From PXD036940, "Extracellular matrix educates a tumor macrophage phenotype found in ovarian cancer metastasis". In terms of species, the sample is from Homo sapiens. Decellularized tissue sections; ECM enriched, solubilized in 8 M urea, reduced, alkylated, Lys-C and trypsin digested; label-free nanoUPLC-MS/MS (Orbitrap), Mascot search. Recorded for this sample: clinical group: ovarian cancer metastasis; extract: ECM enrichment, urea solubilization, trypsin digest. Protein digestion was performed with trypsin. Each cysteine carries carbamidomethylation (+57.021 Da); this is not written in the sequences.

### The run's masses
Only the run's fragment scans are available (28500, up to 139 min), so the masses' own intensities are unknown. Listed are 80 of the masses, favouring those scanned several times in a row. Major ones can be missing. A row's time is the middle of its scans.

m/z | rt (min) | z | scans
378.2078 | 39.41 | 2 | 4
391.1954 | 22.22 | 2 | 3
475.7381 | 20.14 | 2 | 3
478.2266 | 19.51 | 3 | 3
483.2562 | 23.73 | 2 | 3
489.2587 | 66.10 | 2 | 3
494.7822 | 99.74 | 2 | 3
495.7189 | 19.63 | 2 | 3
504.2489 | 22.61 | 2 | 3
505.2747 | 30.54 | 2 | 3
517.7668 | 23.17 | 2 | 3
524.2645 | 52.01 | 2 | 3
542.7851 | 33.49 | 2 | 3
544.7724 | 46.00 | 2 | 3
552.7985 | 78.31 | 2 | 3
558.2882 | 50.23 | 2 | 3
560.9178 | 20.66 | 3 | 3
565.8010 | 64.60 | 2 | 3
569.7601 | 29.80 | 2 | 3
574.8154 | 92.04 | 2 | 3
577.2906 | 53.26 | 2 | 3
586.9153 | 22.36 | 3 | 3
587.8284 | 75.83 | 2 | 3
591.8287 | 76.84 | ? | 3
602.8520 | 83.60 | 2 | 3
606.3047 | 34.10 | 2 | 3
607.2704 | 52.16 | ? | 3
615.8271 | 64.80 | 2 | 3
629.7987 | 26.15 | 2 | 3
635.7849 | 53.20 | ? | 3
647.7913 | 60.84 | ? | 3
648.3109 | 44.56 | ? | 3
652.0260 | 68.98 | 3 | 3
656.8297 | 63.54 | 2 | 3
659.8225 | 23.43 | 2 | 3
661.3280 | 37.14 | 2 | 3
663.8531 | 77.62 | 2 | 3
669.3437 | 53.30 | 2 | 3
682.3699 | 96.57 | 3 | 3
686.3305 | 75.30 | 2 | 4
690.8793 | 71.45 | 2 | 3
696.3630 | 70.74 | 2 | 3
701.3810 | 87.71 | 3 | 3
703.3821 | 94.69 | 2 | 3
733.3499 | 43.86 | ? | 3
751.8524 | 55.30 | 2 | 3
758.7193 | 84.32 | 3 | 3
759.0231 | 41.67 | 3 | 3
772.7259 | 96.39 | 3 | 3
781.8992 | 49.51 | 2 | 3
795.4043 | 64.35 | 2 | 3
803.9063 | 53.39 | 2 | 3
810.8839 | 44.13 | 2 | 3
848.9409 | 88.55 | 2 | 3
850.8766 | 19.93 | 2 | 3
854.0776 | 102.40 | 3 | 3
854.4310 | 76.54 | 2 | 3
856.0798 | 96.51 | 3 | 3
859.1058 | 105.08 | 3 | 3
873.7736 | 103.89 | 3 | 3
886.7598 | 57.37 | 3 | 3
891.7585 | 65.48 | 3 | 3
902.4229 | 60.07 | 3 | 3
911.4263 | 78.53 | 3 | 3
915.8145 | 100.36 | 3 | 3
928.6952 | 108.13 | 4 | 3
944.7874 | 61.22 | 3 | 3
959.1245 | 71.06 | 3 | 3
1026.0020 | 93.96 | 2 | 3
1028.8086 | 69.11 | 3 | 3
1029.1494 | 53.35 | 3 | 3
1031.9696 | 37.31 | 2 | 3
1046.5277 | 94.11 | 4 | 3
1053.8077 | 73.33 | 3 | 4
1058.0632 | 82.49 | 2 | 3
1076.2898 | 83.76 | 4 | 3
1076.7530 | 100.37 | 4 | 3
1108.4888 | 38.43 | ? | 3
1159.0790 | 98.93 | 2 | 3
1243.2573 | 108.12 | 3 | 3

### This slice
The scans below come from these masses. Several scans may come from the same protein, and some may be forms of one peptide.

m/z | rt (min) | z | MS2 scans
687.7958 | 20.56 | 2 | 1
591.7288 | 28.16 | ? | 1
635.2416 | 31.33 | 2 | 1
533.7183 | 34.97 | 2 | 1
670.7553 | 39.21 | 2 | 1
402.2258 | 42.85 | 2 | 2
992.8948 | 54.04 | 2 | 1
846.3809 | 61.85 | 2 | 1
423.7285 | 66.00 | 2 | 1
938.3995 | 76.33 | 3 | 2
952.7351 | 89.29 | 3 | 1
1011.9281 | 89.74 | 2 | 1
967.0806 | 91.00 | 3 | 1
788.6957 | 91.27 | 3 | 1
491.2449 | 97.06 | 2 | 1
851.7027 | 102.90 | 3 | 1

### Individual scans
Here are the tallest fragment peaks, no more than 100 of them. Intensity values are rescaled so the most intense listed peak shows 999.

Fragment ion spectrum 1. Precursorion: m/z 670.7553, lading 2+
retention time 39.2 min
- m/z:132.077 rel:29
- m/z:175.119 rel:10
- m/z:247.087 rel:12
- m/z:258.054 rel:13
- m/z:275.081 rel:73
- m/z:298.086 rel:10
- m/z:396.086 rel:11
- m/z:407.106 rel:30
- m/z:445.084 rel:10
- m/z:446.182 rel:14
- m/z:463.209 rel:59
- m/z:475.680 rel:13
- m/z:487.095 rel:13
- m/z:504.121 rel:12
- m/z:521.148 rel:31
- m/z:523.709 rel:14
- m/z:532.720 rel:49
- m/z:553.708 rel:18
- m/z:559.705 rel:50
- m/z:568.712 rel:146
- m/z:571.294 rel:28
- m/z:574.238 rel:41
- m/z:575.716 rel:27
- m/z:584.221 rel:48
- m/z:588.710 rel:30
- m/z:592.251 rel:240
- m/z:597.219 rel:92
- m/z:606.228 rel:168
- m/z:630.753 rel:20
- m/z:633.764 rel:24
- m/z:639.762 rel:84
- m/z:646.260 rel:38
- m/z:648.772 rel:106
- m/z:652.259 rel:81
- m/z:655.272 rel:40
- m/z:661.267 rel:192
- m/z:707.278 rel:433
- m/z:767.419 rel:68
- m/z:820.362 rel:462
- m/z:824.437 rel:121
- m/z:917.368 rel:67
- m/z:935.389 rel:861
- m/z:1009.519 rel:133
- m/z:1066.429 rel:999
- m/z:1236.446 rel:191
Peak identities: 1066.429 [y(8)], 935.389 [y(7)], 820.362 [y(6)], 707.278 [y(5)], 592.251 [y(4)], 275.081 [b(2)], 463.209 [y(3)], 574.238 [y(4)-H2O], 521.148 [b(4)], 407.106 [CMD internal], 446.182 [y(3)-NH3], 258.054 [b(2)-NH3], 504.121 [b(4)-NH3], 247.087 [a(2)], 175.119 [y(1)]
Putative IDs:
* NCMDIDECQR (near certain, 99%)
From: Fibrillin-1 (FBN1, P35555)

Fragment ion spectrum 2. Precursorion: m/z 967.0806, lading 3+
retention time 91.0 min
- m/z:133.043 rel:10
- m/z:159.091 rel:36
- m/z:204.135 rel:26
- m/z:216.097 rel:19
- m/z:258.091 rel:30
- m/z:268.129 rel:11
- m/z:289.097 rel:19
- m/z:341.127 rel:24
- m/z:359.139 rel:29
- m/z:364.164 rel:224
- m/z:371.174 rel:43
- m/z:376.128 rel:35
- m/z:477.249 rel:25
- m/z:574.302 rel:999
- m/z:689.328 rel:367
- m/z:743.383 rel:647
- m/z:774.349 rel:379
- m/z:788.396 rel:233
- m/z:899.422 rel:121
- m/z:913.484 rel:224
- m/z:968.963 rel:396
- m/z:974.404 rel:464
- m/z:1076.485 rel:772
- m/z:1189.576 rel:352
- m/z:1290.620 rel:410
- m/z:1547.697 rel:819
Peak identities: 574.302 [y(5)], 1547.697 [y(13)], 1076.485 [y(9)], 1290.620 [y(11)], 774.349 [y(13)++], 689.328 [y(6)], 1189.576 [y(10)], 788.396 [y(7)], 364.164 [y(3)], 899.422 [y(8)-NH3], 371.174 [PIC internal], 159.091 [immonium W], 376.128 [b(3)], 258.091 [PC internal], 359.139 [PCT internal], 204.135 [y(2)], 477.249 [y(4)], 341.127 [PCT-H2O internal], 289.097 [QC internal], 216.097 [b(2)], 133.043 [immonium C(cam)]
Putative IDs:
* SQCCSSLGAAWGSPCTLCQVDPICGK (very likely, 90%)
From: Fibrillin-1 (FBN1, P35555)

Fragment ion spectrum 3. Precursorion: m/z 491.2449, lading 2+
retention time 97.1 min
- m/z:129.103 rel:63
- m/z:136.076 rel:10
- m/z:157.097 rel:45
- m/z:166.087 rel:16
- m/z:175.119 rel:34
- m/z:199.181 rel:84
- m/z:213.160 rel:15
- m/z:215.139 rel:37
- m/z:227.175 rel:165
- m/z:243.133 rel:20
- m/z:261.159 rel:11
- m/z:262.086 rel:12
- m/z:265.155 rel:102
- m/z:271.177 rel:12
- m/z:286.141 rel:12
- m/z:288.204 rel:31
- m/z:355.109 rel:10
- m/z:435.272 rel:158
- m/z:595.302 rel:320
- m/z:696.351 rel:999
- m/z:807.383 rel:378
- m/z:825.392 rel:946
Peak identities: 696.351 [y(5)], 825.392 [y(6)], 595.302 [y(4)], 435.272 [y(3)], 129.103 [a(1)], 157.097 [b(1)], 175.119 [y(1)], 288.204 [y(2)], 262.086 [TC internal], 286.141 [b(2)], 271.177 [y(2)-NH3], 261.159 [FL internal]
Putative IDs:
* (carb)-LETCFLR (very likely, 90%)
From: Fibrillin-1 (FBN1, P35555)

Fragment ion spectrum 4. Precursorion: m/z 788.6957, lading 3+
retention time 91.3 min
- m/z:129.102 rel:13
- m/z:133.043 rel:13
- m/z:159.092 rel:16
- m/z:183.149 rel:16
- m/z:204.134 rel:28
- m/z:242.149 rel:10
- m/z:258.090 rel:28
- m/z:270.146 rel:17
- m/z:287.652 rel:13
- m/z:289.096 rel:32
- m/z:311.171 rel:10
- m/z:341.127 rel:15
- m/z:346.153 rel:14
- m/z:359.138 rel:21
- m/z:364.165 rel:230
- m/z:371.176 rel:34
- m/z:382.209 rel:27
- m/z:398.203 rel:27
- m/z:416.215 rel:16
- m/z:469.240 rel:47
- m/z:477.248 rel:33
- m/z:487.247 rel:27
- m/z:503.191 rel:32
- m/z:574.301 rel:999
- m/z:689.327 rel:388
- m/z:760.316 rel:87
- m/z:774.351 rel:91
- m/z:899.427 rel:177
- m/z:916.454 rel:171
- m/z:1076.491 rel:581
Relative to scan 2, this peptide measures about 535.15 Da lighter. Shared peaks include scan 2's y(2), y(3), y(4), y(5), y(6), y(9) and y(13)++.
Peak identities: 574.301 [y(5)], 1076.491 [y(9)], 689.327 [y(6)], 364.165 [y(3)], 899.427 [y(8)-NH3], 916.454 [y(8)], 774.351 [y(13)++], 469.240 [b(6)-H2O], 371.176 [PIC internal], 477.248 [y(4)], 503.191 [CQVD internal], 289.096 [CQ internal], 258.090 [PC internal], 204.134 [y(2)], 398.203 [b(5)-H2O], 487.247 [b(6)], 359.138 [PCT internal], 270.146 [b(3)-H2O], 159.092 [immonium W], 416.215 [b(5)], 341.127 [PCT-H2O internal], 346.153 [y(3)-H2O], 287.652 [y(5)++], 133.043 [immonium C(cam)], 129.102 [y(1)-H2O], 242.149 [LGA internal]
Putative IDs:
* SSLGAAWGSPCTLCQVDPICGK (very likely, 90%)
From: Fibrillin-1 (FBN1, P35555)

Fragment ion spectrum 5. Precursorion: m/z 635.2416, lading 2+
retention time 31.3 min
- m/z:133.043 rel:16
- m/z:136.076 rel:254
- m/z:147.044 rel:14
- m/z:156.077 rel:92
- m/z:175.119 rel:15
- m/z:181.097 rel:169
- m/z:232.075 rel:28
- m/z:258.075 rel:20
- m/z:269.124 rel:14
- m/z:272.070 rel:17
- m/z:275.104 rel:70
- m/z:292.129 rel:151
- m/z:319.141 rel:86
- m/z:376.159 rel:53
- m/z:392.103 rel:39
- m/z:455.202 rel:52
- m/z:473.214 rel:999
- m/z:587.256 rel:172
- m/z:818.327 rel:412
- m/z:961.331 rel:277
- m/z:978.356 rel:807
Peak identities: 473.214 [y(4)], 978.356 [y(8)], 818.327 [y(7)], 961.331 [y(8)-NH3], 136.076 [immonium Y], 587.256 [y(5)], 292.129 [b(2)], 156.077 [y(1)], 319.141 [y(2)], 275.104 [b(2)-NH3], 376.159 [y(3)], 455.202 [y(4)-H2O], 392.103 [CAC internal], 232.075 [CA internal], 133.043 [immonium C(cam)], 269.124 [NPG internal]
Putative IDs:
* YQCACNPGYH (near certain, 99%)
From: Fibrillin-1 (FBN1, P35555)

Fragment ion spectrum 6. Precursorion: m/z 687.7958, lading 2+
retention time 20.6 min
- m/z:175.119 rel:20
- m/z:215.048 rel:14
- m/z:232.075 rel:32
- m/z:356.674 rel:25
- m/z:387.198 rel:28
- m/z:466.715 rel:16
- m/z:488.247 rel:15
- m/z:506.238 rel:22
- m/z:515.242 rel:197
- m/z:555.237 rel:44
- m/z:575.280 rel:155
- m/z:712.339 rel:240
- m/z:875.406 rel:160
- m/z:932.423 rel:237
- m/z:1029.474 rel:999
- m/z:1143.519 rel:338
Peak identities: 1029.474 [y(9)], 1143.519 [y(10)], 712.339 [y(6)], 932.423 [y(8)], 515.242 [y(9)++], 875.406 [y(7)], 575.280 [y(5)], 232.075 [b(2)], 387.198 [y(3)], 356.674 [y(6)++], 506.238 [y(9)-H2O++], 175.119 [y(1)], 466.715 [y(8)++], 488.247 [y(4)]
Putative IDs:
* ACNPGYHSTPDR (near certain, 99%)
From: Fibrillin-1 (FBN1, P35555)

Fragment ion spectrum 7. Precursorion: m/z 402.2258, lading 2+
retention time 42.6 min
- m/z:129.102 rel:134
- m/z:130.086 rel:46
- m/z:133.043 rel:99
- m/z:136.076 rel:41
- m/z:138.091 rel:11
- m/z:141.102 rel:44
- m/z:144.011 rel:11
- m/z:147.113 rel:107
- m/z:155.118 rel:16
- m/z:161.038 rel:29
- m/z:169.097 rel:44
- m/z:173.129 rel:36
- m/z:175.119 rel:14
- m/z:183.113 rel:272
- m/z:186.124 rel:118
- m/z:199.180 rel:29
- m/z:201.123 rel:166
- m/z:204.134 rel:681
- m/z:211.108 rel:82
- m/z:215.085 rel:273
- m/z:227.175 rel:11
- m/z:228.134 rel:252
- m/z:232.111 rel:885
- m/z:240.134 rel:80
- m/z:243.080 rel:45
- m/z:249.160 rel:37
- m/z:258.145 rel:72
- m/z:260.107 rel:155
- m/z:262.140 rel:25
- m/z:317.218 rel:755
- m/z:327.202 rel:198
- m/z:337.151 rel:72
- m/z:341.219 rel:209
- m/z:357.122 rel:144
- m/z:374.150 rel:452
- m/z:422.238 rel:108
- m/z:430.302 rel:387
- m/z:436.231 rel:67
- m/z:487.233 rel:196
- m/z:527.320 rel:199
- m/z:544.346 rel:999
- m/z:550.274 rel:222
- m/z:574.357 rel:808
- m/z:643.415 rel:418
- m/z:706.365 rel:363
Peak identities: 544.346 [y(5)], 232.111 [a(2)], 317.218 [y(3)], 204.134 [y(2)], 374.150 [b(3)], 643.415 [y(6)], 430.302 [y(4)], 228.134 [NL internal], 341.219 [NLI internal], 527.320 [y(5)-NH3], 327.202 [VNL internal], 487.233 [b(4)], 260.107 [b(2)], 357.122 [b(3)-NH3], 129.102 [y(1)-H2O], 186.124 [y(2)-H2O], 147.113 [y(1)], 133.043 [a(1)], 130.086 [y(1)-NH3], 199.180 [LI-CO internal], 227.175 [LI internal]
Putative IDs:
* CVNLIGK (near certain, 99%)
From: Fibrillin-1 (FBN1, P35555)

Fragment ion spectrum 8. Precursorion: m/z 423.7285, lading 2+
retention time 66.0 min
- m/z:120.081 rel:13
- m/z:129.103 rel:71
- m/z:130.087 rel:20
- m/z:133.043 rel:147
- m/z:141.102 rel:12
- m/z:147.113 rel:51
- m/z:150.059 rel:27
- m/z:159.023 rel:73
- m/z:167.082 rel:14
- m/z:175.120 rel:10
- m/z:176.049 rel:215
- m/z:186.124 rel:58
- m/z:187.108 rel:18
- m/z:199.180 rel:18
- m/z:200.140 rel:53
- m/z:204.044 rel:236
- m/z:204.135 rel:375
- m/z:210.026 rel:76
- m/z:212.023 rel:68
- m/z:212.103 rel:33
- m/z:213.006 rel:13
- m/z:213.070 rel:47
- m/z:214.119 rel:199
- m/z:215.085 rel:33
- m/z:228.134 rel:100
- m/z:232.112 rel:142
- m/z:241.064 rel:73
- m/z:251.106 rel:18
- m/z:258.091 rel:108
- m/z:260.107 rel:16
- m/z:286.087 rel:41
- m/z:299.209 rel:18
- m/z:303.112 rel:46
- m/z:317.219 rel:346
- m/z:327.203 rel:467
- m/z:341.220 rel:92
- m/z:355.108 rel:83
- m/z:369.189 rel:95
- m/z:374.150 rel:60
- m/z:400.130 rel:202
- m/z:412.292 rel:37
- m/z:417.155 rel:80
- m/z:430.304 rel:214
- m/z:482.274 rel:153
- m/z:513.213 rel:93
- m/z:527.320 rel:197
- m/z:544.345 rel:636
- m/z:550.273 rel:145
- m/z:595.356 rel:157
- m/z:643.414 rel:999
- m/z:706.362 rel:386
Against scan 7, the neutral mass is about 43.01 Da heavier. Recurring here: scan 7's y(1), y(2), y(3), y(4), y(5) and y(6). Shifted by that mass: scan 7's b(2) to 303.112, b(3) to 417.155.
Peak identities: 643.414 [y(6)], 544.345 [y(5)], 327.203 [VNL internal], 204.135 [y(2)], 317.219 [y(3)], 204.044 [b(1)], 176.049 [a(1)], 430.304 [y(4)], 400.130 [b(3)-NH3], 214.119 [VN internal], 527.320 [y(5)-NH3], 133.043 [immonium C(cam)], 228.134 [NL internal], 513.213 [b(4)-NH3], 341.220 [NLI internal], 417.155 [b(3)], 129.103 [y(1)-H2O], 186.124 [y(2)-H2O], 200.140 [NL-CO internal], 147.113 [y(1)], 303.112 [b(2)], 412.292 [y(4)-H2O], 130.087 [y(1)-NH3], 299.209 [y(3)-H2O], 187.108 [y(2)-NH3]
Putative IDs:
* (carb)-CVNLIGK (very likely, 90%)
From: Fibrillin-1 (FBN1, P35555)

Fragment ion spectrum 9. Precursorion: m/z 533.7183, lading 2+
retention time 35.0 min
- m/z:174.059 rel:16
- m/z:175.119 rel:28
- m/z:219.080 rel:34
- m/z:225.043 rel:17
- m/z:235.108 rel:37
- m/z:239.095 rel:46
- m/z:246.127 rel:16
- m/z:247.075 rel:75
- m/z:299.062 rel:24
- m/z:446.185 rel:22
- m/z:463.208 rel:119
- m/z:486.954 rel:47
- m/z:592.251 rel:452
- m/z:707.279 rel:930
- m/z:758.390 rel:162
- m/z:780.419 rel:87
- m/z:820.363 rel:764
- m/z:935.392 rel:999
Relative to scan 1, this peptide measures about 274.07 Da lighter. The peaks in common include that scan's y(1), y(3), y(4), y(5), y(6) and y(7). Shifted by that mass: scan 1's b(4) to 247.075 (b(2) here).
Peak identities: 935.392 [y(7)], 707.279 [y(5)], 820.363 [y(6)], 592.251 [y(4)], 463.208 [y(3)], 247.075 [b(2)], 219.080 [a(2)], 175.119 [y(1)], 446.185 [y(3)-NH3]
Putative IDs:
* MDIDECQR (near certain, 99%)
From: Fibrillin-1 (FBN1, P35555)

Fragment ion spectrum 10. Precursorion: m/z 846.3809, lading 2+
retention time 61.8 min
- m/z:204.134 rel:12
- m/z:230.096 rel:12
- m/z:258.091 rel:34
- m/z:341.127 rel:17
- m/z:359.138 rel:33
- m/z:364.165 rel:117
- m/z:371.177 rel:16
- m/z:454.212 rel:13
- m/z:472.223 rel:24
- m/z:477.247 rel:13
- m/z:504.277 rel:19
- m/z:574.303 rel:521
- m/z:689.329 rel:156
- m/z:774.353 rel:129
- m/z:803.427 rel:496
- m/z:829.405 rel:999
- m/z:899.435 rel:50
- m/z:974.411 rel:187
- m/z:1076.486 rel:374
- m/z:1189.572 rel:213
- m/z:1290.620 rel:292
Relative to scan 4, the neutral mass is about 672.32 Da lighter. The peaks in common include scan 4's y(2), y(3), y(4), y(5), y(6), y(9) and y(13)++.
Peak identities: 574.303 [y(5)], 1076.486 [y(9)], 1290.620 [y(11)], 1189.572 [y(10)], 689.329 [y(6)], 774.353 [y(13)++], 364.165 [y(3)], 899.435 [y(8)-NH3], 258.091 [PC internal], 359.138 [PCT internal], 472.223 [PCTL internal], 341.127 [PCT-H2O internal], 371.177 [PIC internal], 477.247 [y(4)], 204.134 [y(2)], 230.096 [PC-CO internal]
Putative IDs:
* GSPCTLCQVDPICGK (near certain, 99%)
From: Fibrillin-1 (FBN1, P35555)

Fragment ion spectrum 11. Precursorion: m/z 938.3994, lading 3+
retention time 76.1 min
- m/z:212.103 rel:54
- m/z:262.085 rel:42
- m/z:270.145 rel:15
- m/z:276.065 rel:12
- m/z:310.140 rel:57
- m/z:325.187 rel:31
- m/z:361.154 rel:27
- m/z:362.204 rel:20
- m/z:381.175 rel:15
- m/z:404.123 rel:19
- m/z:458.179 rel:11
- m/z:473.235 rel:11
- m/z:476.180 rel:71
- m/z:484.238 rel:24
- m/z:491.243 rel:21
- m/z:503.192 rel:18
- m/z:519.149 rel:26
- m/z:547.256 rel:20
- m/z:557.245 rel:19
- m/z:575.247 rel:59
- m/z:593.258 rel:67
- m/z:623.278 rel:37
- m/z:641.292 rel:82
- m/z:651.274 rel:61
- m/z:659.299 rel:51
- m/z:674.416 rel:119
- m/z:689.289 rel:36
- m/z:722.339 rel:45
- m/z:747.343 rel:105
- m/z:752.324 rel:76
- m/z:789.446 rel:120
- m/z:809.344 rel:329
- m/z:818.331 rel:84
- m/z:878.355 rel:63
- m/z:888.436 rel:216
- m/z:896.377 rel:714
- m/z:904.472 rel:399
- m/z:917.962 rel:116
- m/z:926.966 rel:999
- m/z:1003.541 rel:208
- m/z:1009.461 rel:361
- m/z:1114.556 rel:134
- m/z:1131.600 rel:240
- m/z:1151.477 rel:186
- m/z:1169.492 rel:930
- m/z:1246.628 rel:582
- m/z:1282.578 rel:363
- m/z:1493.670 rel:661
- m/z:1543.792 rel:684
Peak identities: 1169.492 [y(10)], 896.377 [y(8)], 1493.670 [y(13)], 1282.578 [y(11)], 1009.461 [y(9)], 809.344 [y(7)], 1151.477 [y(10)-H2O], 747.343 [y(13)++], 818.331 [b(7)], 752.324 [y(6)], 476.180 [b(4)], 651.274 [y(5)], 575.247 [b(5)], 212.103 [NP internal], 262.085 [b(2)], 689.289 [b(6)], 325.187 [LNP internal], 361.154 [b(3)], 519.149 [NECD internal], 491.243 [y(4)], 547.256 [a(5)], 362.204 [y(3)], 404.123 [NEC internal], 503.192 [VNEC internal], 276.065 [CD internal], 473.235 [y(4)-H2O]
Putative IDs:
* TCVDVNECDLNPNICLSGTCENTK (near certain, 99%)
From: Fibrillin-1 (FBN1, P35555)

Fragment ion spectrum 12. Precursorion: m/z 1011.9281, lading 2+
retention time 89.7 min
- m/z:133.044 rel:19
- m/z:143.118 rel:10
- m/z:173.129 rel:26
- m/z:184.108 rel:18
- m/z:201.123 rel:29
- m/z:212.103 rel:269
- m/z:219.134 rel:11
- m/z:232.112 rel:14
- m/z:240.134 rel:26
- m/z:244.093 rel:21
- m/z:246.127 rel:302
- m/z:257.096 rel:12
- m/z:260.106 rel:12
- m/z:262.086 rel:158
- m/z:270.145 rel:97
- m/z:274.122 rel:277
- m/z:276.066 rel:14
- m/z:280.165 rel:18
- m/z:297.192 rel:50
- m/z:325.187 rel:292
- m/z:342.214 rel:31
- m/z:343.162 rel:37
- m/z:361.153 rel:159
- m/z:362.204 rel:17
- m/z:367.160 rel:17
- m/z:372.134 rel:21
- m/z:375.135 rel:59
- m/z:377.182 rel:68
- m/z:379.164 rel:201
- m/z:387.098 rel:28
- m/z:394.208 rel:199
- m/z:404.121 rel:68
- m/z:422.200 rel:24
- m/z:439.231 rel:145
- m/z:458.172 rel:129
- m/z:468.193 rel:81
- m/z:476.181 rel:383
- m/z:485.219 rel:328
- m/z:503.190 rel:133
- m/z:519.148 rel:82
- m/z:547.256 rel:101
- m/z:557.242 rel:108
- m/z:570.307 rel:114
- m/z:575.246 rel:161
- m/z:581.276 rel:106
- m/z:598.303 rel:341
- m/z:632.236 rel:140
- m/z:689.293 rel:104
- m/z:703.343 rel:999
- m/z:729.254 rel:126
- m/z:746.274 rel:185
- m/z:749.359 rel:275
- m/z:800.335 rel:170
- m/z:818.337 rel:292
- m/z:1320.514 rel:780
Compared with scan 11, the neutral mass is about 790.33 Da lighter. Recurring here: scan 11's b(2), b(3), b(4), b(5), b(6) and b(7). Shifted by that mass: that scan's y(10) to 379.164 (y(3) here), y(13) to 703.343 (y(6) here).
Peak identities: 703.343 [y(6)], 1320.514 [b(11)], 476.181 [b(4)], 598.303 [PNICL internal], 485.219 [PNIC internal], 246.127 [IC-CO internal], 325.187 [LNP internal], 818.337 [b(7)], 274.122 [IC internal], 212.103 [NP internal], 379.164 [y(3)], 575.246 [b(5)], 361.153 [b(3)], 262.086 [b(2)], 439.231 [LNPN internal], 503.190 [VNEC internal], 458.172 [b(4)-H2O], 557.242 [b(5)-H2O], 689.293 [b(6)], 547.256 [a(5)], 519.148 [NECD internal], 404.121 [NEC internal], 375.135 [CVD internal], 343.162 [VNE internal], 201.123 [y(2)-H2O], 244.093 [NE internal], 133.044 [immonium C(cam)], 184.108 [NP-CO internal], 276.066 [CD internal], 232.112 [CV-CO internal], 260.106 [CV internal], 219.134 [y(2)]
Putative IDs:
* TCVDVNECDLNPNICLS (near certain, 99%)
From: Fibrillin-1 (FBN1, P35555)

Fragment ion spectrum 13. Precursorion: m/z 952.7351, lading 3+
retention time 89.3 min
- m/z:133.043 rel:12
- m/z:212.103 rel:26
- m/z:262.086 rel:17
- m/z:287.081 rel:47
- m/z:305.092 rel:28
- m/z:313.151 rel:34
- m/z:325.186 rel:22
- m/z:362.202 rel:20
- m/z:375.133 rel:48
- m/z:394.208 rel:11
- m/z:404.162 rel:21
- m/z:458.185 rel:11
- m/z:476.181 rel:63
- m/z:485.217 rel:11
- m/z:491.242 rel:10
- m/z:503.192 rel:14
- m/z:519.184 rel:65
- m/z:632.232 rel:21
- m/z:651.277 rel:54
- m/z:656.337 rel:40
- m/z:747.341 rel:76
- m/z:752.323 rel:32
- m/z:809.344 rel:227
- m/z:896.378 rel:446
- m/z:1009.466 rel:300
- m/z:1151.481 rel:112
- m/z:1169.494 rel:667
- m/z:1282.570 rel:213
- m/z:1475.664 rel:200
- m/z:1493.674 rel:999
Against scan 11, this peptide measures about 43.01 Da heavier. The peaks in common include scan 11's y(6), y(7), y(8), y(9), y(10), y(11), y(13) and y(13)++. Moved by the same mass: that scan's b(2) to 305.092, b(3) to 404.162, b(4) to 519.184.
Peak identities: 1493.674 [y(13)], 1169.494 [y(10)], 896.378 [y(8)], 1009.466 [y(9)], 809.344 [y(7)], 1282.570 [y(11)], 1475.664 [y(13)-H2O], 1151.481 [y(10)-H2O], 747.341 [y(13)++], 519.184 [b(4)], 651.277 [y(5)], 375.133 [CVD internal], 287.081 [b(2)-H2O], 752.323 [y(6)], 305.092 [b(2)], 212.103 [NP internal], 325.186 [LNP internal], 404.162 [b(3)], 362.202 [y(3)], 262.086 [TC internal], 503.192 [VNEC internal], 133.043 [immonium C(cam)], 458.185 [DVNE internal], 485.217 [PNIC internal], 491.242 [y(4)]
Putative IDs:
* (carb)-TCVDVNECDLNPNICLSGTCENTK (very likely, 90%)
From: Fibrillin-1 (FBN1, P35555)

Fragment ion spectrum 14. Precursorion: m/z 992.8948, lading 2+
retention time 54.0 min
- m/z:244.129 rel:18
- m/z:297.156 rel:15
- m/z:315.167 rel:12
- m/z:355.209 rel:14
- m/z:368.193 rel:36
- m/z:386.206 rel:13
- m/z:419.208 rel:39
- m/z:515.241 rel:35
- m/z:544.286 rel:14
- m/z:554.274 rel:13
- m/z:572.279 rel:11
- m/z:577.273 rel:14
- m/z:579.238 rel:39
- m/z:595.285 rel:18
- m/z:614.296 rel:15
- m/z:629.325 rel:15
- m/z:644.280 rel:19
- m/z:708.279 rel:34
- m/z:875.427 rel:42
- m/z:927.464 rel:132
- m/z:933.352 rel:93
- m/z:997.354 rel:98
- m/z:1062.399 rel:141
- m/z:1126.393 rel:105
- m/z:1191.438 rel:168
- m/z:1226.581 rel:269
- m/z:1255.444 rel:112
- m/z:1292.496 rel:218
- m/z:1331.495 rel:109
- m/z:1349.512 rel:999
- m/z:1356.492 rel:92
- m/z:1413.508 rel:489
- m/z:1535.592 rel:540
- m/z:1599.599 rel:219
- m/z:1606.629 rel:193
Peak identities: 1349.512 [y(11)-CH4SO], 1535.592 [y(12)-CH4SO], 1413.508 [y(11)], 1599.599 [y(12)], 1292.496 [y(10)-CH4SO], 1606.629 [y(13)-CH4SO], 1191.438 [y(9)-CH4SO], 1062.399 [y(8)-CH4SO], 1255.444 [y(9)], 1126.393 [y(8)], 997.354 [y(7)], 933.352 [y(7)-CH4SO], 1356.492 [y(10)], 419.208 [y(3)], 579.238 [y(4)], 368.193 [b(5)-H2O], 515.241 [y(4)-CH4SO], 708.279 [y(5)], 644.280 [y(5)-CH4SO], 244.129 [b(3)], 297.156 [b(4)-H2O], 355.209 [y(3)-CH4SO], 544.286 [a(6)], 386.206 [b(5)], 554.274 [b(6)-H2O], 315.167 [b(4)], 572.279 [b(6)]
Putative IDs:
* SVGAAWGTEECEECPM(ox)R (likely, 65%)
* SVGAAWGTEECEECP(ox)MR (long shot, 35%)
Too few site-determining ions to place the modification firmly.
From: Fibrillin-1 (FBN1, P35555)

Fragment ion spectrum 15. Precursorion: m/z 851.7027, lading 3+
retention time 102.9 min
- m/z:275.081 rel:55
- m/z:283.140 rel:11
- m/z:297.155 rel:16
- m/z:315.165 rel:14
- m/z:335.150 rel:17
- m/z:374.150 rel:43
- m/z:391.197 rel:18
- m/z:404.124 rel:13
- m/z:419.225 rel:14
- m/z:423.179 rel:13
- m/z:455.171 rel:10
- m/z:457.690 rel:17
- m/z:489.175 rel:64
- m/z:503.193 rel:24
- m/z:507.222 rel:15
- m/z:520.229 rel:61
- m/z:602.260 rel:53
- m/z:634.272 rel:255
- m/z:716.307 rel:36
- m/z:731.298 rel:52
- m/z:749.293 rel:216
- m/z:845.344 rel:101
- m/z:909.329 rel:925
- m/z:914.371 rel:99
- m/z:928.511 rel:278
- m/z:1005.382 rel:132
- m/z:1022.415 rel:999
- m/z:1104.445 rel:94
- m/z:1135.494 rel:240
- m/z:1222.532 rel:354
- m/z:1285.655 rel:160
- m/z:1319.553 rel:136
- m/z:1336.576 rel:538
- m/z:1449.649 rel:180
Peak identities: 1022.415 [y(8)], 909.329 [y(7)], 1336.576 [y(11)], 1222.532 [y(10)], 634.272 [y(5)], 1135.494 [y(9)], 749.293 [y(6)], 1449.649 [y(12)], 1319.553 [y(11)-NH3], 1005.382 [b(8)], 845.344 [b(7)], 1104.445 [b(9)], 489.175 [b(4)], 520.229 [y(4)], 275.081 [b(2)], 602.260 [b(5)], 731.298 [y(6)-H2O], 374.150 [b(3)], 716.307 [b(6)], 503.193 [NECV internal], 335.150 [y(2)], 297.155 [LNS-H2O internal], 315.165 [LNS internal], 404.124 [NEC internal], 455.171 [y(7)++]
Putative IDs:
* NCVDINECVLNSLLCDNGQCR (near certain, 99%)
From: Fibrillin-1 (FBN1, P35555)

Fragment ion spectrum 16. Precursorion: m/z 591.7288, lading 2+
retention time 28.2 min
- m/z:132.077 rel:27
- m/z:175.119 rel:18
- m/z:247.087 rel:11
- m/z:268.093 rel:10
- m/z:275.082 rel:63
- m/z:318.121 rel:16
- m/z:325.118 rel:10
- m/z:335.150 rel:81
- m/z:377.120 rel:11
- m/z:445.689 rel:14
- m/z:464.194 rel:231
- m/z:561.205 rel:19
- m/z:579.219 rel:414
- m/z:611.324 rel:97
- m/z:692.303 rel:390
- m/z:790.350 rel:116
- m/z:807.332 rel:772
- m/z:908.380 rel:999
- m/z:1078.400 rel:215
Peak identities: 908.380 [y(7)], 807.332 [y(6)], 579.219 [y(4)], 692.303 [y(5)], 464.194 [y(3)], 335.150 [y(2)], 275.082 [b(2)], 561.205 [y(4)-H2O], 175.119 [y(1)], 318.121 [y(2)-NH3], 445.689 [y(7)-H2O++], 247.087 [a(2)]
Putative IDs:
* NCTDIDECR (near certain, 99%)
From: Fibrillin-1 (FBN1, P35555) (or a close relative)

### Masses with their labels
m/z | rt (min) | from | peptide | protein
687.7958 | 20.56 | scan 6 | ACNPGYHSTPDR | FBN1
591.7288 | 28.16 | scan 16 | NCTDIDECR | FBN1 (or a close relative)
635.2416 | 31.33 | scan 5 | YQCACNPGYH | FBN1
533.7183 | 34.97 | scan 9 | MDIDECQR | FBN1
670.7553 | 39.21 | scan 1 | NCMDIDECQR | FBN1
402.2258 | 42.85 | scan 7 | CVNLIGK | FBN1
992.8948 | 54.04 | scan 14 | SVGAAWGTEECEECPM(ox)R (site uncertain) | FBN1
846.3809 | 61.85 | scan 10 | GSPCTLCQVDPICGK | FBN1
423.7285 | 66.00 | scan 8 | (carb)-CVNLIGK | FBN1
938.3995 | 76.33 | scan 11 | TCVDVNECDLNPNICLSGTCENTK | FBN1
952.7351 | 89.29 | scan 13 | (carb)-TCVDVNECDLNPNICLSGTCENTK | FBN1
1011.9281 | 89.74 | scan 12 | TCVDVNECDLNPNICLS | FBN1
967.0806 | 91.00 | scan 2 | SQCCSSLGAAWGSPCTLCQVDPICGK | FBN1
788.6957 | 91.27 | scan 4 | SSLGAAWGSPCTLCQVDPICGK | FBN1
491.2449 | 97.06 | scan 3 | (carb)-LETCFLR | FBN1
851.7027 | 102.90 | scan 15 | NCVDINECVLNSLLCDNGQCR | FBN1

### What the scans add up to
- Scans 1, 2, 3, 4, 5, 6, 7, 8, 9, 10, 11, 12, 13, 14, 15 and 16: 14 peptides of Fibrillin-1 (FBN1, P35555). These scans cover residues 762-782, 873-898, 955-961, 983-999, 1067-1075, 1110-1119, 1171-1192 and 1277-1300 of its 2871 residues. 1 of the peptides could also come from a close relative.